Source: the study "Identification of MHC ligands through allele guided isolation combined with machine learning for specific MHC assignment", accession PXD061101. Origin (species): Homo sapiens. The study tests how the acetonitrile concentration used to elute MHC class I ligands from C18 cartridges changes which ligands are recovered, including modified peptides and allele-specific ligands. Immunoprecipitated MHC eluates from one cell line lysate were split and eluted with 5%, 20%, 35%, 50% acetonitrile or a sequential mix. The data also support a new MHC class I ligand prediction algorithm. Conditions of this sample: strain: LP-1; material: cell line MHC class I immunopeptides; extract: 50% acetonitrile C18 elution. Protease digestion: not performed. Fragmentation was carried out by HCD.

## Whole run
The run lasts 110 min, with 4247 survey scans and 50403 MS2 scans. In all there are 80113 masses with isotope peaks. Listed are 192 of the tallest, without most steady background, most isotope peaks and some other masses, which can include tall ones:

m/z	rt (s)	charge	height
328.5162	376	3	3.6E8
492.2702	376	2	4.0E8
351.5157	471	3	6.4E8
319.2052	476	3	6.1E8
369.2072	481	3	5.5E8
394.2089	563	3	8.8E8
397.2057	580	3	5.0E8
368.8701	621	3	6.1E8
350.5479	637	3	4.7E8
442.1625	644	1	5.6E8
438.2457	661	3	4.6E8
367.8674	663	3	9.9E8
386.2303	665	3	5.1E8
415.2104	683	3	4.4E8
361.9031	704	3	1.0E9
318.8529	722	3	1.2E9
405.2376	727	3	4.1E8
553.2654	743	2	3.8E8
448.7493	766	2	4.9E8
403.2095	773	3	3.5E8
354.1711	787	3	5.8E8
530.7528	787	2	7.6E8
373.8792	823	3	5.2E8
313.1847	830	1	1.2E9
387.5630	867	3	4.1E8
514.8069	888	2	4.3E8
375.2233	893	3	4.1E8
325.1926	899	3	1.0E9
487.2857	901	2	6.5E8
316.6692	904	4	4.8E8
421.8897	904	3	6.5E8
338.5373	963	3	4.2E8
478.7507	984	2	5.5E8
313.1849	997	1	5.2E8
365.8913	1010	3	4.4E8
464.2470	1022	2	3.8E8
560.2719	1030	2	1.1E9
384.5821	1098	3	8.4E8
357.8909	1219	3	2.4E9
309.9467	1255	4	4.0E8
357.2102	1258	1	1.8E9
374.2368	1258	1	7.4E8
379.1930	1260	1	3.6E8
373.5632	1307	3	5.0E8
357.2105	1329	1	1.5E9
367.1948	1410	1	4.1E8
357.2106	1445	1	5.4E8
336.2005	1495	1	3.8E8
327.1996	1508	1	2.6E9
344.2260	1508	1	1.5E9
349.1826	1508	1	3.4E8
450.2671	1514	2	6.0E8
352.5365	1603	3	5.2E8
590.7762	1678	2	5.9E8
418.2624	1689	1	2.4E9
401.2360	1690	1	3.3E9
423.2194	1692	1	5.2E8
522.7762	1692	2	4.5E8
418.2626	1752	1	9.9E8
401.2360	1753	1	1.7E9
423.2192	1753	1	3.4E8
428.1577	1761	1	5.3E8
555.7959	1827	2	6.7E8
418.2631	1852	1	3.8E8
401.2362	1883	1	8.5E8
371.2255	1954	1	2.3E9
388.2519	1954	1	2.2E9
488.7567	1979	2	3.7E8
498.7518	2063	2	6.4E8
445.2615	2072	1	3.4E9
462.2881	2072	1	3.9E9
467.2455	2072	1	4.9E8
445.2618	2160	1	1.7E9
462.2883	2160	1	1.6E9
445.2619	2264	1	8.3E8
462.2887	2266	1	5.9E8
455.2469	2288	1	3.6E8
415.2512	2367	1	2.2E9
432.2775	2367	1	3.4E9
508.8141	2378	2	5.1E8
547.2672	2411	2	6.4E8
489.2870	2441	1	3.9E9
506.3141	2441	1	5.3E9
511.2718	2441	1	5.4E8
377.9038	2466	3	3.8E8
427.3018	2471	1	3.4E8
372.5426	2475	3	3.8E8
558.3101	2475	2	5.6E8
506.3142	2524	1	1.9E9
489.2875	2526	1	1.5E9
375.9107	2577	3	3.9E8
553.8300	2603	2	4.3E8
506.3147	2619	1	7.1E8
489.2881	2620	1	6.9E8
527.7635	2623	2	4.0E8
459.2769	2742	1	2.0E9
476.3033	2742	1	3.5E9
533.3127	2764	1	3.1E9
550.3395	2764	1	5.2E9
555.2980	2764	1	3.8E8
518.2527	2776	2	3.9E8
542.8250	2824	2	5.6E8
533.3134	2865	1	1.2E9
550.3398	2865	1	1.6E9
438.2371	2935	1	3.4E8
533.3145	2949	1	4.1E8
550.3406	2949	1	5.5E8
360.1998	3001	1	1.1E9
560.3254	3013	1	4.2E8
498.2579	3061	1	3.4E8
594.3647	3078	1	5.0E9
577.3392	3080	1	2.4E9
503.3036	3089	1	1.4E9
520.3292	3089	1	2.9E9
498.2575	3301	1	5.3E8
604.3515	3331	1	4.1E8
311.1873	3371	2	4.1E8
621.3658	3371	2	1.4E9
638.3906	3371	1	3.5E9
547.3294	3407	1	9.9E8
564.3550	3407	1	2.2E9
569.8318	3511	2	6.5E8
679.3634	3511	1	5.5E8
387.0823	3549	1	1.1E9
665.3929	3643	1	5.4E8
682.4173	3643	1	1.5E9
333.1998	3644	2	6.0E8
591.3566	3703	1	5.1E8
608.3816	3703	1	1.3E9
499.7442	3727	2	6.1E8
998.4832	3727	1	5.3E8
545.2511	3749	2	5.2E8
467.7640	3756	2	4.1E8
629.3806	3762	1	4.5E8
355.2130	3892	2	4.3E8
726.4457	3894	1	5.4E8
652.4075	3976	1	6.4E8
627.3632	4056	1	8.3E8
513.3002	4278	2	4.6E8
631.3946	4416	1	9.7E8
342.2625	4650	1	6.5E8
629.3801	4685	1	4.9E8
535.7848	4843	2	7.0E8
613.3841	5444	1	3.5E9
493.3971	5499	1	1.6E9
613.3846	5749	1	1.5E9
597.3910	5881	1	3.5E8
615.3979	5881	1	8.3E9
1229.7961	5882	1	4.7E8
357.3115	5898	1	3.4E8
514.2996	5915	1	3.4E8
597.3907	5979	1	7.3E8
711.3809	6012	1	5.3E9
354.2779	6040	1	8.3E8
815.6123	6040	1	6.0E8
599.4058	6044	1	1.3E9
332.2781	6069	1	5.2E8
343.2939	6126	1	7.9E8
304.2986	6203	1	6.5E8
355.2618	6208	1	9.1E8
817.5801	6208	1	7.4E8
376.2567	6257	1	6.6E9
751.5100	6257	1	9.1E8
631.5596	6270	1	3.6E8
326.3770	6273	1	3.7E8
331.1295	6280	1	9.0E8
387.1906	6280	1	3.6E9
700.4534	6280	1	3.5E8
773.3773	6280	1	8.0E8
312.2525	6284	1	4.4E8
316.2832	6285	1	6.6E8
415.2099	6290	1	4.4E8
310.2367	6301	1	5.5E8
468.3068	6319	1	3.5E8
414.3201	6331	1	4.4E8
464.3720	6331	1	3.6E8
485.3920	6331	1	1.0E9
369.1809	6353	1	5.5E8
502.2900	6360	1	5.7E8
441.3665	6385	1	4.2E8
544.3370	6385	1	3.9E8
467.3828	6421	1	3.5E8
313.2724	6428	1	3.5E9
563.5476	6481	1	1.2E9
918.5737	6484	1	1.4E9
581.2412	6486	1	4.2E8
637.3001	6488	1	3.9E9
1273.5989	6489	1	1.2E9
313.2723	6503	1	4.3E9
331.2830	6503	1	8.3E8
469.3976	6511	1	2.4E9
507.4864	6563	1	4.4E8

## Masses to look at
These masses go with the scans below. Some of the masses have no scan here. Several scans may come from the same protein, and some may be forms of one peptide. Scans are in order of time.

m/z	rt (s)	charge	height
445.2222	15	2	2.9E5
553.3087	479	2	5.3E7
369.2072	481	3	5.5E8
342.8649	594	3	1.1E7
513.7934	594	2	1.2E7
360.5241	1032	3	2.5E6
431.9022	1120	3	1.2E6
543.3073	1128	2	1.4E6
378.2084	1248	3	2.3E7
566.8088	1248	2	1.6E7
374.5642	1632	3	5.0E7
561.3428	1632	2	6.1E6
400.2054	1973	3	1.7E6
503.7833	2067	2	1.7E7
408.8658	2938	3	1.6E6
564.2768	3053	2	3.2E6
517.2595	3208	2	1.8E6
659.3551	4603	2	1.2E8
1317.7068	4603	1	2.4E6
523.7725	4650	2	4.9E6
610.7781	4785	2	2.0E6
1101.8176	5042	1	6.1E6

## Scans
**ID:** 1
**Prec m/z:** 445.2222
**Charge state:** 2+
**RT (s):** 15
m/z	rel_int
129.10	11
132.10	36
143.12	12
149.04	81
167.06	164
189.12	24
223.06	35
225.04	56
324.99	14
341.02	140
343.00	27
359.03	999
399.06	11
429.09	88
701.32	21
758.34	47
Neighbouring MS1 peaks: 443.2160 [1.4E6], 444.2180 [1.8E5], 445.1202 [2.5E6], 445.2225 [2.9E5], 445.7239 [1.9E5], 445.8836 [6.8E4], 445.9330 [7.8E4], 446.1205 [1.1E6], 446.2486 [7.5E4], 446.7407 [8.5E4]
Best hit: SPRSESGGL
Probability correct: 0.80
Source protein: Pumilio homolog 2 (PUM2, Q8TB72) (or a close relative), if the peptide is right
Fragment annotation:
y1+: 132.10
y2+: 189.12
b7+: 701.32
b8+: 758.34

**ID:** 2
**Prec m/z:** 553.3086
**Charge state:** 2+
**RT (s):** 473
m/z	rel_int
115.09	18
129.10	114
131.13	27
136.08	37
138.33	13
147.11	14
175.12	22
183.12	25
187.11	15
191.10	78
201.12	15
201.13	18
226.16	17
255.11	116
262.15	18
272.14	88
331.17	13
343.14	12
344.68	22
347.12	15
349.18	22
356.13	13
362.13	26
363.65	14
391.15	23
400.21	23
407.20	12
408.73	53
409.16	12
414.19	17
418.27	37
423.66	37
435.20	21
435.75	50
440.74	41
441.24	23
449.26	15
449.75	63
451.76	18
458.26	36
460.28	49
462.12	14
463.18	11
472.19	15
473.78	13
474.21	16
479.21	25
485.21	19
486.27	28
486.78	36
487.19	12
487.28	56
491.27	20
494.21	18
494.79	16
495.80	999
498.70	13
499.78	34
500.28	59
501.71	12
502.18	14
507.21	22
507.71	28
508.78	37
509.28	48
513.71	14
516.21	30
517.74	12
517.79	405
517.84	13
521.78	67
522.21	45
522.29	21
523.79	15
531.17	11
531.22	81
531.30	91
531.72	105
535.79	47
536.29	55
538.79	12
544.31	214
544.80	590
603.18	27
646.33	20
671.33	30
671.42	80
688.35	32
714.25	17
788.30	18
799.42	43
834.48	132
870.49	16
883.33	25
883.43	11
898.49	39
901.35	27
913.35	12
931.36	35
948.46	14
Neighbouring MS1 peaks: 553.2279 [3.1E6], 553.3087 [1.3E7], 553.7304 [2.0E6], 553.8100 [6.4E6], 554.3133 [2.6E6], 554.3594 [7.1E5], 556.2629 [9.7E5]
Best hit: DRYPRKVTA
Probability correct: 0.95
Source protein: Large ribosomal subunit protein eL27 (RPL27, P61353)
Fragment annotation:
y2+: 191.10
y4+: 418.27
y6+: 671.42
y7+: 834.48
y8++: 495.80
b2+: 272.14
b3+: 435.20
b5+: 688.35
b5++: 344.68
b6++: 408.73
b7++: 458.26
b8++: 508.78
y4-NH3++: 201.12
y8-NH3++: 487.28
b2-NH3+: 255.11
b5-NH3+: 671.33
b6-NH3+: 799.42
b6-NH3++: 400.21
b7-NH3+: 898.49
b7-H2O++: 449.26
b7-NH3++: 449.75
b8-H2O++: 499.78
b8-NH3++: 500.28
a3+: 407.20
p-H2O++: 544.31
p-NH3++: 544.80
imm. Y: 136.08

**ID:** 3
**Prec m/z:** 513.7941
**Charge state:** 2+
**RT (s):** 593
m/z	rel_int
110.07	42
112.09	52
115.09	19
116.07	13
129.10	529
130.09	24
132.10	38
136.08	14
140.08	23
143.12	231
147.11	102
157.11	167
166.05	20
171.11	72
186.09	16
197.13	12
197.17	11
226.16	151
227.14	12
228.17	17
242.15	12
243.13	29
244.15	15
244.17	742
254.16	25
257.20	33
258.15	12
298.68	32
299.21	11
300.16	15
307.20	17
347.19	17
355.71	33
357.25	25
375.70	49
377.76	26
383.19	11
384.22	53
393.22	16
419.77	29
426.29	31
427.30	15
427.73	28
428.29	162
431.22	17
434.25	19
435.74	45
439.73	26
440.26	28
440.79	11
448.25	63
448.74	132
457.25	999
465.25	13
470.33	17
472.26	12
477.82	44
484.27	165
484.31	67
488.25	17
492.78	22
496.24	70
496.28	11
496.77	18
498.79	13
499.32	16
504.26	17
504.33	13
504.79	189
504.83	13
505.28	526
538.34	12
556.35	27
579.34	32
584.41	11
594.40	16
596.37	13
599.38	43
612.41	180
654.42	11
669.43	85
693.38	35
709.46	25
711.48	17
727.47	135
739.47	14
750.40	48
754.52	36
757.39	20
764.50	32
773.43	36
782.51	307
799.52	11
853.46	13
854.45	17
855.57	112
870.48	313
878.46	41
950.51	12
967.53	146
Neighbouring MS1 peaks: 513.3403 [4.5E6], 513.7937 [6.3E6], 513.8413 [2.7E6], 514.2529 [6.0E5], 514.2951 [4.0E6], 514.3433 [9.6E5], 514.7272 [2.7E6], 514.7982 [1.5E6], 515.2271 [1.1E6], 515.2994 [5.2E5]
Best hit: RPSVRNGQL
Probability correct: 0.99
Source protein: Elongator complex protein 4 (ELP4, Q96EB1)
Fragment annotation:
y1+: 132.10
y7+: 773.43
y8+: 870.48
y8++: 435.74
b2+: 254.16
b4+: 440.26
b5++: 298.68
b6++: 355.71
b7++: 384.22
b8++: 448.25
y2-H2O+: 242.15
y2-NH3+: 243.13
y3-NH3+: 300.16
y8-NH3+: 853.46
b5-NH3+: 579.34
b6-NH3+: 693.38
b6-NH3++: 347.19
b7-NH3+: 750.40
b7-NH3++: 375.70
b8-NH3+: 878.46
b8-NH3++: 439.73
p-H2O++: 504.79
p-NH3++: 505.28
internal SVRN: 457.25
imm. R-NH3: 112.09

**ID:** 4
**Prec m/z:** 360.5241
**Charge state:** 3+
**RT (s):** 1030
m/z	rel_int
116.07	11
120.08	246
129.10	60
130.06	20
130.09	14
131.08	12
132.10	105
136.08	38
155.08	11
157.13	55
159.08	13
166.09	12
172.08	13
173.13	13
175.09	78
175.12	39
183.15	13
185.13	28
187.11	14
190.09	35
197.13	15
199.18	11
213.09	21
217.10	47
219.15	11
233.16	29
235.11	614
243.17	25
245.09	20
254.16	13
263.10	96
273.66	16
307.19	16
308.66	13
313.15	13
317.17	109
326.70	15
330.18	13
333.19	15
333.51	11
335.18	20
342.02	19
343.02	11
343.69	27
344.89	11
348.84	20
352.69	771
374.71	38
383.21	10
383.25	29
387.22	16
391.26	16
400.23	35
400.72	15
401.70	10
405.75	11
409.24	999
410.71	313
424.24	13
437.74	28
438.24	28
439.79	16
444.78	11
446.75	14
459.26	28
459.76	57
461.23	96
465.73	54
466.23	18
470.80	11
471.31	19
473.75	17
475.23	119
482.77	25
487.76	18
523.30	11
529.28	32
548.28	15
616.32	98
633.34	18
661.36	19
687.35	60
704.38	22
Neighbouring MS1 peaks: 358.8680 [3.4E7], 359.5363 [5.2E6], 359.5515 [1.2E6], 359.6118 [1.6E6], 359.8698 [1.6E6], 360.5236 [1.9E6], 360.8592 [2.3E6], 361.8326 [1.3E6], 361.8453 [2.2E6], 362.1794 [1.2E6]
Best hit: DFIASGRTGR
Probability correct: 0.99
Source protein: cAMP-dependent protein kinase inhibitor alpha (PKIA, P61925)
Fragment annotation:
y1+: 175.12
y3+: 333.19
y5++: 273.66
y6+: 633.34
y6++: 317.17
y7+: 704.38
y7++: 352.69
y8++: 409.24
y9++: 482.77
b2+: 263.10
y5-NH3+: 529.28
y6-NH3+: 616.32
y6-NH3++: 308.66
y7-NH3+: 687.35
y7-H2O++: 343.69
y8-H2O++: 400.23
y8-NH3++: 400.72
b2-H2O+: 245.09
a2+: 235.11
internal AS-CO: 131.08
internal IA-CO: 157.13
internal AS: 159.08
internal IA: 185.13
imm. F: 120.08

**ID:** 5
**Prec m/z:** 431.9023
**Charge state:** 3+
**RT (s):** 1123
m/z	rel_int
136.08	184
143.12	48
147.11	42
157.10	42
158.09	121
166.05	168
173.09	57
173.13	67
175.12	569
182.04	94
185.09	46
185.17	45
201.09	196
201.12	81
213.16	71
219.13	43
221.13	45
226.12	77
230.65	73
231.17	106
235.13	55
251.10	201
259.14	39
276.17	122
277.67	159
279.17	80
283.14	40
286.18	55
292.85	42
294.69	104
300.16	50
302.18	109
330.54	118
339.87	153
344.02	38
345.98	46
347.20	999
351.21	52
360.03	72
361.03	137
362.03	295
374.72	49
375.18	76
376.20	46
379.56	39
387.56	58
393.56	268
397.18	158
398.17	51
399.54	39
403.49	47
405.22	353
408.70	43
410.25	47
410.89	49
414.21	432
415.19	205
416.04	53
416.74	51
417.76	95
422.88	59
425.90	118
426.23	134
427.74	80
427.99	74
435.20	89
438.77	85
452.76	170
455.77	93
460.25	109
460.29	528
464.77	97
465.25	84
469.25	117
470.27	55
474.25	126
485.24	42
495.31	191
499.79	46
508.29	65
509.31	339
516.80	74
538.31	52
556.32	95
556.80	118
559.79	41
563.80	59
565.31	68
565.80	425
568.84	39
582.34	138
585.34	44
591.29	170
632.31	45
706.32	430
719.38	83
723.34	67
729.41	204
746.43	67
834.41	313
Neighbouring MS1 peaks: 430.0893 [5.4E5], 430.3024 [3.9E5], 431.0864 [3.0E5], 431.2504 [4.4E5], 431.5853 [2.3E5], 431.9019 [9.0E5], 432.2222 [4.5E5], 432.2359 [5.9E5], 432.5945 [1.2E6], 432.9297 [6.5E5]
Best hit: DYRVGDKIATR
Probability correct: 0.99
Source protein: Transketolase-like protein 1 (TKTL1, P51854)
Fragment annotation:
y1+: 175.12
y2+: 276.17
y3+: 347.20
y4+: 460.29
y4++: 230.65
y5++: 294.69
y10+++: 393.56
b3+: 435.20
b5+: 591.29
b6+: 706.32
b7+: 834.41
b8++: 474.25
y1-NH3+: 158.09
y2-NH3+: 259.14
y5-NH3++: 286.18
y9-NH3++: 499.79
b7-H2O++: 408.70
b8-H2O++: 465.25
a2+: 251.10
p-H2O+++: 425.90
p-NH3+++: 426.23
imm. Y: 136.08

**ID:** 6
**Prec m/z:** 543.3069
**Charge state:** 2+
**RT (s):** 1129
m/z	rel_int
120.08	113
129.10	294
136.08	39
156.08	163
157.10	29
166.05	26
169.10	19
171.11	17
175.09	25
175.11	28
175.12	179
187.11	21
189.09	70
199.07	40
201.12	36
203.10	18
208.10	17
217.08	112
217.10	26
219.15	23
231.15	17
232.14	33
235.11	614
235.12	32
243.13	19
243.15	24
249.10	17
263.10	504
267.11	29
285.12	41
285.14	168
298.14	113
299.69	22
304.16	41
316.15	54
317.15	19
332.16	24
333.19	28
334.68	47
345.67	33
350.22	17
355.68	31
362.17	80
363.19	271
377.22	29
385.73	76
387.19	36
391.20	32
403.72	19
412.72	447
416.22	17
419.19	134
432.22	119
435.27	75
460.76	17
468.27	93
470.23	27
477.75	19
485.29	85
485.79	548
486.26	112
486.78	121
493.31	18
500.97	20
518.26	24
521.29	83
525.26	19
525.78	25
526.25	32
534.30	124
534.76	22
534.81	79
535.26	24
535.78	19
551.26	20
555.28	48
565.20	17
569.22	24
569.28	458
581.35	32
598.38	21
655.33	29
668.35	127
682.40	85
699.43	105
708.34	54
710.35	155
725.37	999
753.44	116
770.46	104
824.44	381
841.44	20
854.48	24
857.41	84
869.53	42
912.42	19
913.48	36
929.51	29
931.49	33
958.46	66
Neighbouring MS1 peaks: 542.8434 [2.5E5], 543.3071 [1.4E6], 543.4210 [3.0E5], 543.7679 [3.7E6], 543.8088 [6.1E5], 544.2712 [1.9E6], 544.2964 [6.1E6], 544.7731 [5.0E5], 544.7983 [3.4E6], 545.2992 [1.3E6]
Best hit: DTVATLPRGR
Probability correct: 0.99
Source protein: Cytohesin-interacting protein (CYTIP, O60759)
Fragment annotation:
y1+: 175.12
y2+: 232.14
y4+: 485.29
y5+: 598.38
y5++: 299.69
y6+: 699.43
y6++: 350.22
y7+: 770.46
y7++: 385.73
y8+: 869.53
y8++: 435.27
y9++: 485.79
b2+: 217.08
b3+: 316.15
b4+: 387.19
b8+: 854.48
y4-NH3+: 468.27
y5-NH3+: 581.35
y6-NH3+: 682.40
y7-NH3+: 753.44
y7-NH3++: 377.22
b2-H2O+: 199.07
b3-H2O+: 298.14
b5-H2O+: 470.23
a2+: 189.09
p-H2O++: 534.30
Probable second peptide in the scan: KTFPNTIEH, charge 2, m/z 543.78; its peaks: y1+ 156.08, y2+ 285.12, y6+ 710.35, y7+ 857.41, b8+ 931.49, y8+ 958.46

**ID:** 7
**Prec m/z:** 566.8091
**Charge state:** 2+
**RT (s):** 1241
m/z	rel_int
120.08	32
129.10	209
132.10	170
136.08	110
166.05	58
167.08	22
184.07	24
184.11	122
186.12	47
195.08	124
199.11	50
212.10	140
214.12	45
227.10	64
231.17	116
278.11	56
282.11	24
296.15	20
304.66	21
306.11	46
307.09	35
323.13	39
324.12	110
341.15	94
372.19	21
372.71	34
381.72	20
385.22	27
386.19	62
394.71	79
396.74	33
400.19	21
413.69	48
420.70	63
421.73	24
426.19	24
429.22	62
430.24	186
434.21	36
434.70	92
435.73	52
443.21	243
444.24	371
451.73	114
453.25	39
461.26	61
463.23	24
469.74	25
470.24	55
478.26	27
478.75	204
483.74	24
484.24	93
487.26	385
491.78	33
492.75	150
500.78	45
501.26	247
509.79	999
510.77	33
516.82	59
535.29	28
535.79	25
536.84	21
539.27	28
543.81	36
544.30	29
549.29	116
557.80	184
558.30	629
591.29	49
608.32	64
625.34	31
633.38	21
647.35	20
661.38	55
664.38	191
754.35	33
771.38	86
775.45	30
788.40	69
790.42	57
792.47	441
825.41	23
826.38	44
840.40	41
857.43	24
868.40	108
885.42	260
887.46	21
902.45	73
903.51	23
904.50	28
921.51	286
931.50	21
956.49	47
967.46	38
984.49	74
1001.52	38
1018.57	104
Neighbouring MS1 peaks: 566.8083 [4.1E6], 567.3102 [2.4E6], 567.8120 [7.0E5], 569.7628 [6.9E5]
Best hit: NPEKRYNVL
Probability correct: 0.99
Source protein: Heterogeneous nuclear ribonucleoprotein U-like protein 2 (HNRNPUL2, Q1KMD3)
Fragment annotation:
y1+: 132.10
y2+: 231.17
y5+: 664.38
y6+: 792.47
y6++: 396.74
y7+: 921.51
y7++: 461.26
y8+: 1018.57
y8++: 509.79
b2+: 212.10
b3+: 341.15
b5+: 625.34
b6+: 788.40
b6++: 394.71
b7+: 902.45
b7++: 451.73
b8+: 1001.52
b8++: 501.26
y5-NH3+: 647.35
y6-NH3+: 775.45
y7-H2O+: 903.51
y7-NH3+: 904.50
y8-H2O++: 500.78
b2-NH3+: 195.08
b3-H2O+: 323.13
b3-NH3+: 324.12
b5-NH3+: 608.32
b5-NH3++: 304.66
b6-NH3+: 771.38
b6-NH3++: 386.19
b7-NH3+: 885.42
b7-NH3++: 443.21
b8-NH3+: 984.49
b8-NH3++: 492.75
a2+: 184.11
p-H2O++: 557.80
p-NH3++: 558.30
internal NV-CO: 186.12
internal PE-CO: 199.11
internal NV: 214.12
internal PE: 227.10
internal YN: 278.11
imm. Y: 136.08

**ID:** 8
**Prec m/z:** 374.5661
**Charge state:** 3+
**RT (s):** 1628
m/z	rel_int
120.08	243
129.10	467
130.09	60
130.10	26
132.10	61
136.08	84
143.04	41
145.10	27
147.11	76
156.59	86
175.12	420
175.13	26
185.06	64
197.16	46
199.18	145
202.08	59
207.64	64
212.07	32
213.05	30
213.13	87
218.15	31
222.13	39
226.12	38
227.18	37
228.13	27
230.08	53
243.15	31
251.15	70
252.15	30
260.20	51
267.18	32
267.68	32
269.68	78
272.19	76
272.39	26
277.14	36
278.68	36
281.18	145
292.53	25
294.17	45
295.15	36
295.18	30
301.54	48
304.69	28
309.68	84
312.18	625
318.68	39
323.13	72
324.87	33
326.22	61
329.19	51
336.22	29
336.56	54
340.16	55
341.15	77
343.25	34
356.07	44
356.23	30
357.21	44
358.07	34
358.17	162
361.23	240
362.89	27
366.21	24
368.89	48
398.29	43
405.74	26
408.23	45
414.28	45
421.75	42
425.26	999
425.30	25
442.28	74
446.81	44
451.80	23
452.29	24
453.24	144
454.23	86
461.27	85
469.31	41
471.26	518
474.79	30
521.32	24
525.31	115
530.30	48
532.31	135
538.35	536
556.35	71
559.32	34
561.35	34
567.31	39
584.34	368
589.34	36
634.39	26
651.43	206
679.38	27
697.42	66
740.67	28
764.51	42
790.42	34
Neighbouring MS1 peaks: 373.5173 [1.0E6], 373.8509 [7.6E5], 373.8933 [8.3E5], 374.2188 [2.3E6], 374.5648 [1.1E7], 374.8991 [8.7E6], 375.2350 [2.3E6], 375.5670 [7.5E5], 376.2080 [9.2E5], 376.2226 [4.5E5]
Best hit: DNKIIIIHR
Probability correct: 0.99
Source protein: WD repeat-containing protein 75 (WDR75, Q8IWA0)
Fragment annotation:
y1+: 175.12
y2+: 312.18
y2++: 156.59
y3+: 425.26
y3++: 213.13
y4+: 538.35
y4++: 269.68
y5+: 651.43
y5++: 326.22
y6+: 764.51
y7++: 446.81
y8+++: 336.22
b2+: 230.08
b3+: 358.17
b4+: 471.26
b5+: 584.34
b6+: 697.42
y2-H2O+: 294.17
y2-NH3+: 295.15
y3-NH3+: 408.23
y4-NH3+: 521.32
b2-H2O+: 212.07
b2-NH3+: 213.05
b3-H2O+: 340.16
b3-NH3+: 341.15
b4-H2O+: 453.24
b4-NH3+: 454.23
b5-NH3+: 567.31
a2+: 202.08
a5+: 556.35
p-NH3+++: 368.89
internal II-CO: 199.18
internal II: 227.18
internal NK: 243.15
internal IH: 251.15
internal NKI: 356.23
internal NKII: 469.31

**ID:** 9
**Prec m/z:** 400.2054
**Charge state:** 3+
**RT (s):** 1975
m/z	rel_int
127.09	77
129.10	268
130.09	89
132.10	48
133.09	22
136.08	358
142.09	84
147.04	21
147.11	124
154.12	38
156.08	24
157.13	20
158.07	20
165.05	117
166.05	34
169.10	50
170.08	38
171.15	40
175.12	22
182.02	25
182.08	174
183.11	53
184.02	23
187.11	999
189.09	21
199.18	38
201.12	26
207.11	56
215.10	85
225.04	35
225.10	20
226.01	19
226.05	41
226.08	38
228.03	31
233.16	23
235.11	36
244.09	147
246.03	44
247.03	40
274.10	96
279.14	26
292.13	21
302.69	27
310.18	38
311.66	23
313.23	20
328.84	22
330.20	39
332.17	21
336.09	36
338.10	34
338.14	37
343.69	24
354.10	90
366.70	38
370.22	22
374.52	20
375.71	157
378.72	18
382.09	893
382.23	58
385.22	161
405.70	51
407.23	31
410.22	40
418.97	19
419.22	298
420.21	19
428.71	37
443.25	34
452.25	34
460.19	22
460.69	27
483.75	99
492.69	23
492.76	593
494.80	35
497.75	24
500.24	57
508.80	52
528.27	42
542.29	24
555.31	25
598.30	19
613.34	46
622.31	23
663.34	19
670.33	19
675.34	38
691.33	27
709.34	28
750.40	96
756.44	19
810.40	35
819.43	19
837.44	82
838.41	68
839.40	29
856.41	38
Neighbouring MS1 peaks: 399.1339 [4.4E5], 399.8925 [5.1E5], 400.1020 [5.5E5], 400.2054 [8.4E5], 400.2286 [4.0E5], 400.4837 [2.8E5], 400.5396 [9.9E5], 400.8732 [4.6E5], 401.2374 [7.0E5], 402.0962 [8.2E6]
Best hit: DVFSHRFYK
Probability correct: 0.99
Source protein: Ubiquitin carboxyl-terminal hydrolase 11 (USP11, P51784)
Fragment annotation:
y1+: 147.11
y2+: 310.18
y4+: 613.34
y5+: 750.40
y5++: 375.71
y6+: 837.44
y6++: 419.22
y7++: 492.76
y7+++: 328.84
y8++: 542.29
b2+: 215.10
y1-H2O+: 129.10
y1-NH3+: 130.09
y6-H2O+: 819.43
y6-H2O++: 410.22
y7-H2O++: 483.75
a2+: 187.11
internal FS-CO: 207.11
internal SH: 225.10
internal FS: 235.11
internal FSHR: 528.27
imm. Y: 136.08

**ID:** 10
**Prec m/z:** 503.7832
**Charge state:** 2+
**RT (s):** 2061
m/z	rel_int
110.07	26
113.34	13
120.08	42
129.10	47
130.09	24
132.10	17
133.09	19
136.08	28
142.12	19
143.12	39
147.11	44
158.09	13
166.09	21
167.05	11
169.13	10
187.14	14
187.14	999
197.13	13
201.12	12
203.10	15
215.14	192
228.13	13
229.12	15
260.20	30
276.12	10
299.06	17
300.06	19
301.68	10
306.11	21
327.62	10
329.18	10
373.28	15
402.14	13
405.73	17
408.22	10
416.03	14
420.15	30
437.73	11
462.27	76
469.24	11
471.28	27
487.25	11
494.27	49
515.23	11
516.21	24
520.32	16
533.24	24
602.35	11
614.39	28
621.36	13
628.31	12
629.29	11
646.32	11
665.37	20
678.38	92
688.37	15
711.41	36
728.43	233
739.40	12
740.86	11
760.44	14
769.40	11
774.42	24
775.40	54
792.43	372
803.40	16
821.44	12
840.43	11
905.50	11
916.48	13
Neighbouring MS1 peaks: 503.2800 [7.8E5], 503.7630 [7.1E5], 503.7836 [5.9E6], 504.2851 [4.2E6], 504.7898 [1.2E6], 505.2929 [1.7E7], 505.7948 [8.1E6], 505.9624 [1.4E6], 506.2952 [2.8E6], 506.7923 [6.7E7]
Best hit: TLNGTM(+15.99)ILK
Probability correct: 0.99
Source protein: Cytohesin-interacting protein (CYTIP, O60759)
Fragment annotation:
y1+: 147.11
y2+: 260.20
y3+: 373.28
y4+: 520.32
y5+: 621.36
y6+: 678.38
y7+: 792.43
y8+: 905.50
b2+: 215.14
b3+: 329.18
b5+: 487.25
y1-H2O+: 129.10
y1-NH3+: 130.09
y6-CH4SO+: 614.39
y7-CH4SO+: 728.43
y7-H2O+: 774.42
y7-NH3+: 775.40
b2-H2O+: 197.13
b5-H2O+: 469.24
a2+: 187.14
internal LN: 228.13
internal GTM(+15.99): 306.11
internal NGTM(+15.99): 420.15

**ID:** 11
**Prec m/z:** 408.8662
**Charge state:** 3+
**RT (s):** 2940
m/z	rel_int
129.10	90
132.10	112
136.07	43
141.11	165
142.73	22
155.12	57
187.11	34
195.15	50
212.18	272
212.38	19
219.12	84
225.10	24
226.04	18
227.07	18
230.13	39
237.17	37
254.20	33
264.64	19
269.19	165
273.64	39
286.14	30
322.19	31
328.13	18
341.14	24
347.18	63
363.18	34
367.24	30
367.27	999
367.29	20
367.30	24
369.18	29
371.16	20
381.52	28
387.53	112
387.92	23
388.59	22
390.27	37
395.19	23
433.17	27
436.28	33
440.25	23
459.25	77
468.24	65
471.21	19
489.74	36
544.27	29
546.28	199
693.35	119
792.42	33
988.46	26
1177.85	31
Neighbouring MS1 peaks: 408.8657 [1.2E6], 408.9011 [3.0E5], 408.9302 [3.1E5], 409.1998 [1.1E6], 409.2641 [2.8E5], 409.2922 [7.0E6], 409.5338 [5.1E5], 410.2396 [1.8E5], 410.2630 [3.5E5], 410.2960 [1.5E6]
Best hit: M(+15.99)VADVFSHRF
Probability correct: 0.99
Source protein: Ubiquitin carboxyl-terminal hydrolase 11 (USP11, P51784)
Fragment annotation:
y2+: 322.19
y3+: 459.25
y3++: 230.13
y4+: 546.28
y4++: 273.64
y5+: 693.35
y5++: 347.18
y6+: 792.42
y8++: 489.74
b4+: 433.17
y4-H2O++: 264.64
b4-CH4SO+: 369.18
b5-CH4SO+: 468.24
a2+: 219.12
p-CH4SO+++: 387.53
internal VAD: 286.14

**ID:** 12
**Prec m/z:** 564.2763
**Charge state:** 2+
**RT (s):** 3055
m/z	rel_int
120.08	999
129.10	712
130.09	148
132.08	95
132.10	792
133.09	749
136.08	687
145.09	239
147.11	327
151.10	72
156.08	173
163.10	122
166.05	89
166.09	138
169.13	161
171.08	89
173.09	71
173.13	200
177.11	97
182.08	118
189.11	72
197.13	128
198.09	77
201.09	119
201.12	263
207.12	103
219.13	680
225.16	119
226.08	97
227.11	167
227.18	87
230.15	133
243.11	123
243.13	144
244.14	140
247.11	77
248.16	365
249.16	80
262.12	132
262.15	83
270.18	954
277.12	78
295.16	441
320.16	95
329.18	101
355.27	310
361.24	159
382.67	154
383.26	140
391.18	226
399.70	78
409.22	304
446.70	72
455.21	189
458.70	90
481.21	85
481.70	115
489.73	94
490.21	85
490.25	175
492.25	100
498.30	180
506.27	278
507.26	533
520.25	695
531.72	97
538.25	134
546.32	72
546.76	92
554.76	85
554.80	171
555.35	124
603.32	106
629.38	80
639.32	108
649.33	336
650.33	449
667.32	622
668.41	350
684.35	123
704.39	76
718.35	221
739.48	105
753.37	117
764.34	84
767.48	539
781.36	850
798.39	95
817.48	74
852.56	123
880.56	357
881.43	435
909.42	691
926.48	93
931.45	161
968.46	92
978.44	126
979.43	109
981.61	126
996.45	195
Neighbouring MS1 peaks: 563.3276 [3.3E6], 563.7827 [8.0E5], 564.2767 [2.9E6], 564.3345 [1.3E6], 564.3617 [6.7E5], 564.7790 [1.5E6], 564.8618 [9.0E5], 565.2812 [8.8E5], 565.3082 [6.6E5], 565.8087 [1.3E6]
Best hit: SRFEFNQSL
Probability correct: 0.95
Source protein: Ubiquitin carboxyl-terminal hydrolase 28 (USP28, Q96RU2)
Fragment annotation:
y1+: 132.10
y2+: 219.13
b2+: 244.14
b4+: 520.25
b5+: 667.32
b6+: 781.36
b6++: 391.18
b7+: 909.42
b7++: 455.21
b8+: 996.45
y2-H2O+: 201.12
y3-H2O+: 329.18
b2-NH3+: 227.11
b6-NH3+: 764.34
b6-NH3++: 382.67
b7-NH3++: 446.70
b8-H2O+: 978.44
b8-NH3+: 979.43
b8-H2O++: 489.73
a4+: 492.25
a5+: 639.32
a6+: 753.37
a7+: 881.43
a8+: 968.46
imm. F: 120.08

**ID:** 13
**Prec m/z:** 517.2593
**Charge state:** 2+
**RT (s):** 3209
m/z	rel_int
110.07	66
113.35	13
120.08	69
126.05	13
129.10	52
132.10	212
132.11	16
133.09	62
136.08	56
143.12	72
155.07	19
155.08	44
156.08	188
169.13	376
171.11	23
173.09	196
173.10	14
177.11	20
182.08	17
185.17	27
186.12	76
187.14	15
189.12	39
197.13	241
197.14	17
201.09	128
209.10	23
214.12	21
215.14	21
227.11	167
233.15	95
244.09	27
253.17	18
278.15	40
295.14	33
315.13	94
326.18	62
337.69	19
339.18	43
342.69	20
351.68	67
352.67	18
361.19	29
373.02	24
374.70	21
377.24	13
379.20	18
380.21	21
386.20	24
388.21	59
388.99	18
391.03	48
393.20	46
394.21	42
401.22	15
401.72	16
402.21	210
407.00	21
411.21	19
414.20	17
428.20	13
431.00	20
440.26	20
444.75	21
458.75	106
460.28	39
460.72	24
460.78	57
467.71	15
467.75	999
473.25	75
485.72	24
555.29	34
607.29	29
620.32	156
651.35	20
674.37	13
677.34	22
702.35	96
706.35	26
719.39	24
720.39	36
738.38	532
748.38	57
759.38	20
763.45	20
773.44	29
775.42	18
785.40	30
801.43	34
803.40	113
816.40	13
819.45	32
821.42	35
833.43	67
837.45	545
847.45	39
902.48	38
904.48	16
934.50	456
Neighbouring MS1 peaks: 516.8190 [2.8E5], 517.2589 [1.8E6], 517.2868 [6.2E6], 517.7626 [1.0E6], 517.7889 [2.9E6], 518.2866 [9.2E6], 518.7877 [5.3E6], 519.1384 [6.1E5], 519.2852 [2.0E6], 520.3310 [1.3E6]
Best hit: AENVFFVAH
Probability correct: 0.99
Source protein: Cotranscriptional regulator ARB2A (ARB2A, Q8WUF8)
Fragment annotation:
y1+: 156.08
y2+: 227.11
y3+: 326.18
y4+: 473.25
y5+: 620.32
y6+: 719.39
y7+: 833.43
b2+: 201.09
b3+: 315.13
b4+: 414.20
y2-H2O+: 209.10
y7-NH3+: 816.40
a2+: 173.09
a4+: 386.20
imm. H: 110.07
imm. F: 120.08
Probable second peptide in the scan: VPVSRDFTL, charge 2, m/z 517.29; its peaks: y1+ 132.10, b2+ 197.13, y2+ 233.15, y6+ 738.38, b7+ 801.43, y7+ 837.45, y8+ 934.50

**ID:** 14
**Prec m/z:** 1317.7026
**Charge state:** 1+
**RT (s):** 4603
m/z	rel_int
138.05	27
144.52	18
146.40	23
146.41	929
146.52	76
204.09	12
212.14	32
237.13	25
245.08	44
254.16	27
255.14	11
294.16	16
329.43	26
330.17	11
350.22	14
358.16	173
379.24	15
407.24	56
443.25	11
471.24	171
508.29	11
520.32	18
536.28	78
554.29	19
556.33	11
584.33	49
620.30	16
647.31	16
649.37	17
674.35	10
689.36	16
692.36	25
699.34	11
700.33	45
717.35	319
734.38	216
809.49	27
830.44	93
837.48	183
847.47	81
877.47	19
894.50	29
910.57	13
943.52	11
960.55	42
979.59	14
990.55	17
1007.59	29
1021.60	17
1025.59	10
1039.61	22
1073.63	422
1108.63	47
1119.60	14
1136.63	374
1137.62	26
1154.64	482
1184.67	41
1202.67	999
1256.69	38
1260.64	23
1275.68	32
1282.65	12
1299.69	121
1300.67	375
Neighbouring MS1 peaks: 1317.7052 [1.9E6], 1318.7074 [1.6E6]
Best hit: DEIILPRGLEY
Probability correct: 0.99
Source protein: Tumor necrosis factor receptor superfamily member 17 (TNFRSF17, Q02223)
Fragment annotation:
y6+: 734.38
y7+: 847.47
y8+: 960.55
y9+: 1073.63
y10+: 1202.67
b2+: 245.08
b3+: 358.16
b4+: 471.24
b5+: 584.33
b7+: 837.48
b8+: 894.50
b9+: 1007.59
b10+: 1136.63
y6-NH3+: 717.35
y7-NH3+: 830.44
y8-NH3+: 943.52
y10-H2O+: 1184.67
b8-NH3+: 877.47
b9-NH3+: 990.55
b10-NH3+: 1119.60
a3+: 330.17
a4+: 443.25
a5+: 556.33
a7+: 809.49
a9+: 979.59
a10+: 1108.63
p-H2O+: 1299.69
p-NH3+: 1300.67
internal PR: 254.16

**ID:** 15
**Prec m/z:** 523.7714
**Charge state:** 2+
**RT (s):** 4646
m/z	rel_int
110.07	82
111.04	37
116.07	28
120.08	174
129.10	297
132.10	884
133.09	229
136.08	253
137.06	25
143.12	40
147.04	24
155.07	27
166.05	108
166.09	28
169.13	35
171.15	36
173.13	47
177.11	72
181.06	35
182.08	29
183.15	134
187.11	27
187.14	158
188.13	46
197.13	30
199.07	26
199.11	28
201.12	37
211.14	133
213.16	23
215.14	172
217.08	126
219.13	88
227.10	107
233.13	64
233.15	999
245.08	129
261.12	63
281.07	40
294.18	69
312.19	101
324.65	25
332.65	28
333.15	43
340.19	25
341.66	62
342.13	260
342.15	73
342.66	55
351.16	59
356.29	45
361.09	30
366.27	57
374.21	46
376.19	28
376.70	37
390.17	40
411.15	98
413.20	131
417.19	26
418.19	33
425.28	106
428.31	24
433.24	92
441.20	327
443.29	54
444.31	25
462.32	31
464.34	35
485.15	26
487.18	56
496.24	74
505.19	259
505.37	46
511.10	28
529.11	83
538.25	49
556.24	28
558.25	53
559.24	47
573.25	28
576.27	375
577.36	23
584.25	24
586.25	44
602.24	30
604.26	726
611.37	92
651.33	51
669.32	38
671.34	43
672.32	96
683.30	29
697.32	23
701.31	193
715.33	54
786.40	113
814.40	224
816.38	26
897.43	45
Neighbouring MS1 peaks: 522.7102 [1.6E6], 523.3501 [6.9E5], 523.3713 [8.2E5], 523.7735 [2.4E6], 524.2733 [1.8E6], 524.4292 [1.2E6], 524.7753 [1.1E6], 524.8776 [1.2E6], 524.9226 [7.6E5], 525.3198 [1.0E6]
Best hit: YPEDVPITL
Probability correct: 0.98
Source protein: Thioredoxin domain-containing protein 11 (TXNDC11, Q6PKC3)
Fragment annotation:
y1+: 132.10
y2+: 233.15
y4+: 443.29
b2+: 261.12
b3+: 390.17
b4+: 505.19
b5+: 604.26
b6+: 701.31
b7+: 814.40
y2-H2O+: 215.14
y4-H2O+: 425.28
b4-H2O+: 487.18
b5-H2O+: 586.25
b6-H2O+: 683.30
b8-H2O+: 897.43
a2+: 233.13
a5+: 576.27
a7+: 786.40
internal VP-CO: 169.13
internal PI-CO: 183.15
internal VP: 197.13
internal PE-CO: 199.11
internal PI: 211.14
internal ED-CO: 217.08
internal PE: 227.10
internal ED: 245.08
internal PIT-H2O: 294.18
internal PIT: 312.19
internal PED: 342.13
internal PEDV: 441.20
internal PEDVP: 538.25
internal PEDVPI: 651.33
imm. Y: 136.08

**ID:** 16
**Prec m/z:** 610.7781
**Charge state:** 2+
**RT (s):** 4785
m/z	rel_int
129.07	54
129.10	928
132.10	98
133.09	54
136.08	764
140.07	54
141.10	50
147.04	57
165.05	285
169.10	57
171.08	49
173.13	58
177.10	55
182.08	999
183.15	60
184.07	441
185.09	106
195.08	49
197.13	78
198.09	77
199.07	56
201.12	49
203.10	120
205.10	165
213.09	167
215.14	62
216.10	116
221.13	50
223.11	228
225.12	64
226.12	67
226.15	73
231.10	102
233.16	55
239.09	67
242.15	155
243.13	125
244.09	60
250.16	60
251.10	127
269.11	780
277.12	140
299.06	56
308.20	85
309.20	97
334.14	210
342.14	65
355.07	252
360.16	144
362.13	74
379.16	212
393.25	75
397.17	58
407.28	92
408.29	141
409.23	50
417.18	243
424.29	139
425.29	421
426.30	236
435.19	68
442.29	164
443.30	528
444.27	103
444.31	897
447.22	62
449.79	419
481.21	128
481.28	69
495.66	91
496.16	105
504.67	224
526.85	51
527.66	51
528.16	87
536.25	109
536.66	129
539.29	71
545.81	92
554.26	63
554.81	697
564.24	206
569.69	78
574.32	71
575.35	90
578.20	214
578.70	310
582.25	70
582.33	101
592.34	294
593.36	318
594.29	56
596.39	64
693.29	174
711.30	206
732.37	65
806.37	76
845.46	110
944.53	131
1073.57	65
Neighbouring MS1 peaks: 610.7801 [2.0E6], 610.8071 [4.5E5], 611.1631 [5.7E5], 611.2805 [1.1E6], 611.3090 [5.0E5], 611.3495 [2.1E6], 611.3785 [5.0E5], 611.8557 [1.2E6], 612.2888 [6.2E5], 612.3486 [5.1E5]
Best hit: ETFGFEIQSY
Probability correct: 0.99
Source protein: Cytohesin-interacting protein (CYTIP, O60759)
Fragment annotation:
y1+: 182.08
y2+: 269.11
y3+: 397.17
b2+: 231.10
b4+: 435.19
b5+: 582.25
b6+: 711.30
y2-H2O+: 251.10
y3-H2O+: 379.16
b2-H2O+: 213.09
b3-H2O+: 360.16
b4-H2O+: 417.18
b5-H2O+: 564.24
b6-H2O+: 693.29
b7-H2O+: 806.37
a2+: 203.10
a5+: 554.26
internal GFE: 334.14
internal GFEI: 447.22
internal FGFE: 481.21
imm. Y: 136.08

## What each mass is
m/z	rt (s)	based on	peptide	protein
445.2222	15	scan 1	SPRSESGGL (uncertain)	PUM2 (or a close relative), if the peptide is right
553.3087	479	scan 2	DRYPRKVTA	RPL27
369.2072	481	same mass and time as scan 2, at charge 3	DRYPRKVTA	RPL27
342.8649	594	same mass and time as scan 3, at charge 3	RPSVRNGQL	ELP4
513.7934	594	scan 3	RPSVRNGQL	ELP4
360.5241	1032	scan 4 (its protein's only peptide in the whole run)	DFIASGRTGR	PKIA (rests on one peptide)
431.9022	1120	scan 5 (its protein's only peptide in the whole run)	DYRVGDKIATR	TKTL1 (rests on one peptide)
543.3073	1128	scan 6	DTVATLPRGR	CYTIP
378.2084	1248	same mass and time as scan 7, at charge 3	NPEKRYNVL	HNRNPUL2
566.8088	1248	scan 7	NPEKRYNVL	HNRNPUL2
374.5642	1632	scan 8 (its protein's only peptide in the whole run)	DNKIIIIHR	WDR75 (rests on one peptide)
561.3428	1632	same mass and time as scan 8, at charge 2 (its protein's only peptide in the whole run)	DNKIIIIHR	WDR75 (rests on one peptide)
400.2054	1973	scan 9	DVFSHRFYK	USP11
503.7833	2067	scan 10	TLNGTM(+15.99)ILK	CYTIP
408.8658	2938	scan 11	M(+15.99)VADVFSHRF	USP11
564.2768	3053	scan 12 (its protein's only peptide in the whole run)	SRFEFNQSL	USP28 (rests on one peptide)
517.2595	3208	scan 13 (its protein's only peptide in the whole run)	AENVFFVAH	ARB2A (rests on one peptide)
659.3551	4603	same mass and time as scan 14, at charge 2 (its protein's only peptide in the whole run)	DEIILPRGLEY	TNFRSF17 (rests on one peptide)
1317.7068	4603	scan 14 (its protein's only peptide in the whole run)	DEIILPRGLEY	TNFRSF17 (rests on one peptide)
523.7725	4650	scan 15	YPEDVPITL	TXNDC11
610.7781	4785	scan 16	ETFGFEIQSY	CYTIP
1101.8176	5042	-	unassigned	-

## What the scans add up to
- Scans 6, 10 and 16: 3 peptides of Cytohesin-interacting protein (CYTIP, O60759). These scans cover residues 47-56, 86-95 and 162-170 of its 359 residues.
- Scans 9 and 11: 2 peptides of Ubiquitin carboxyl-terminal hydrolase 11 (USP11, P51784). These scans cover residues 541-552 of its 963 residues.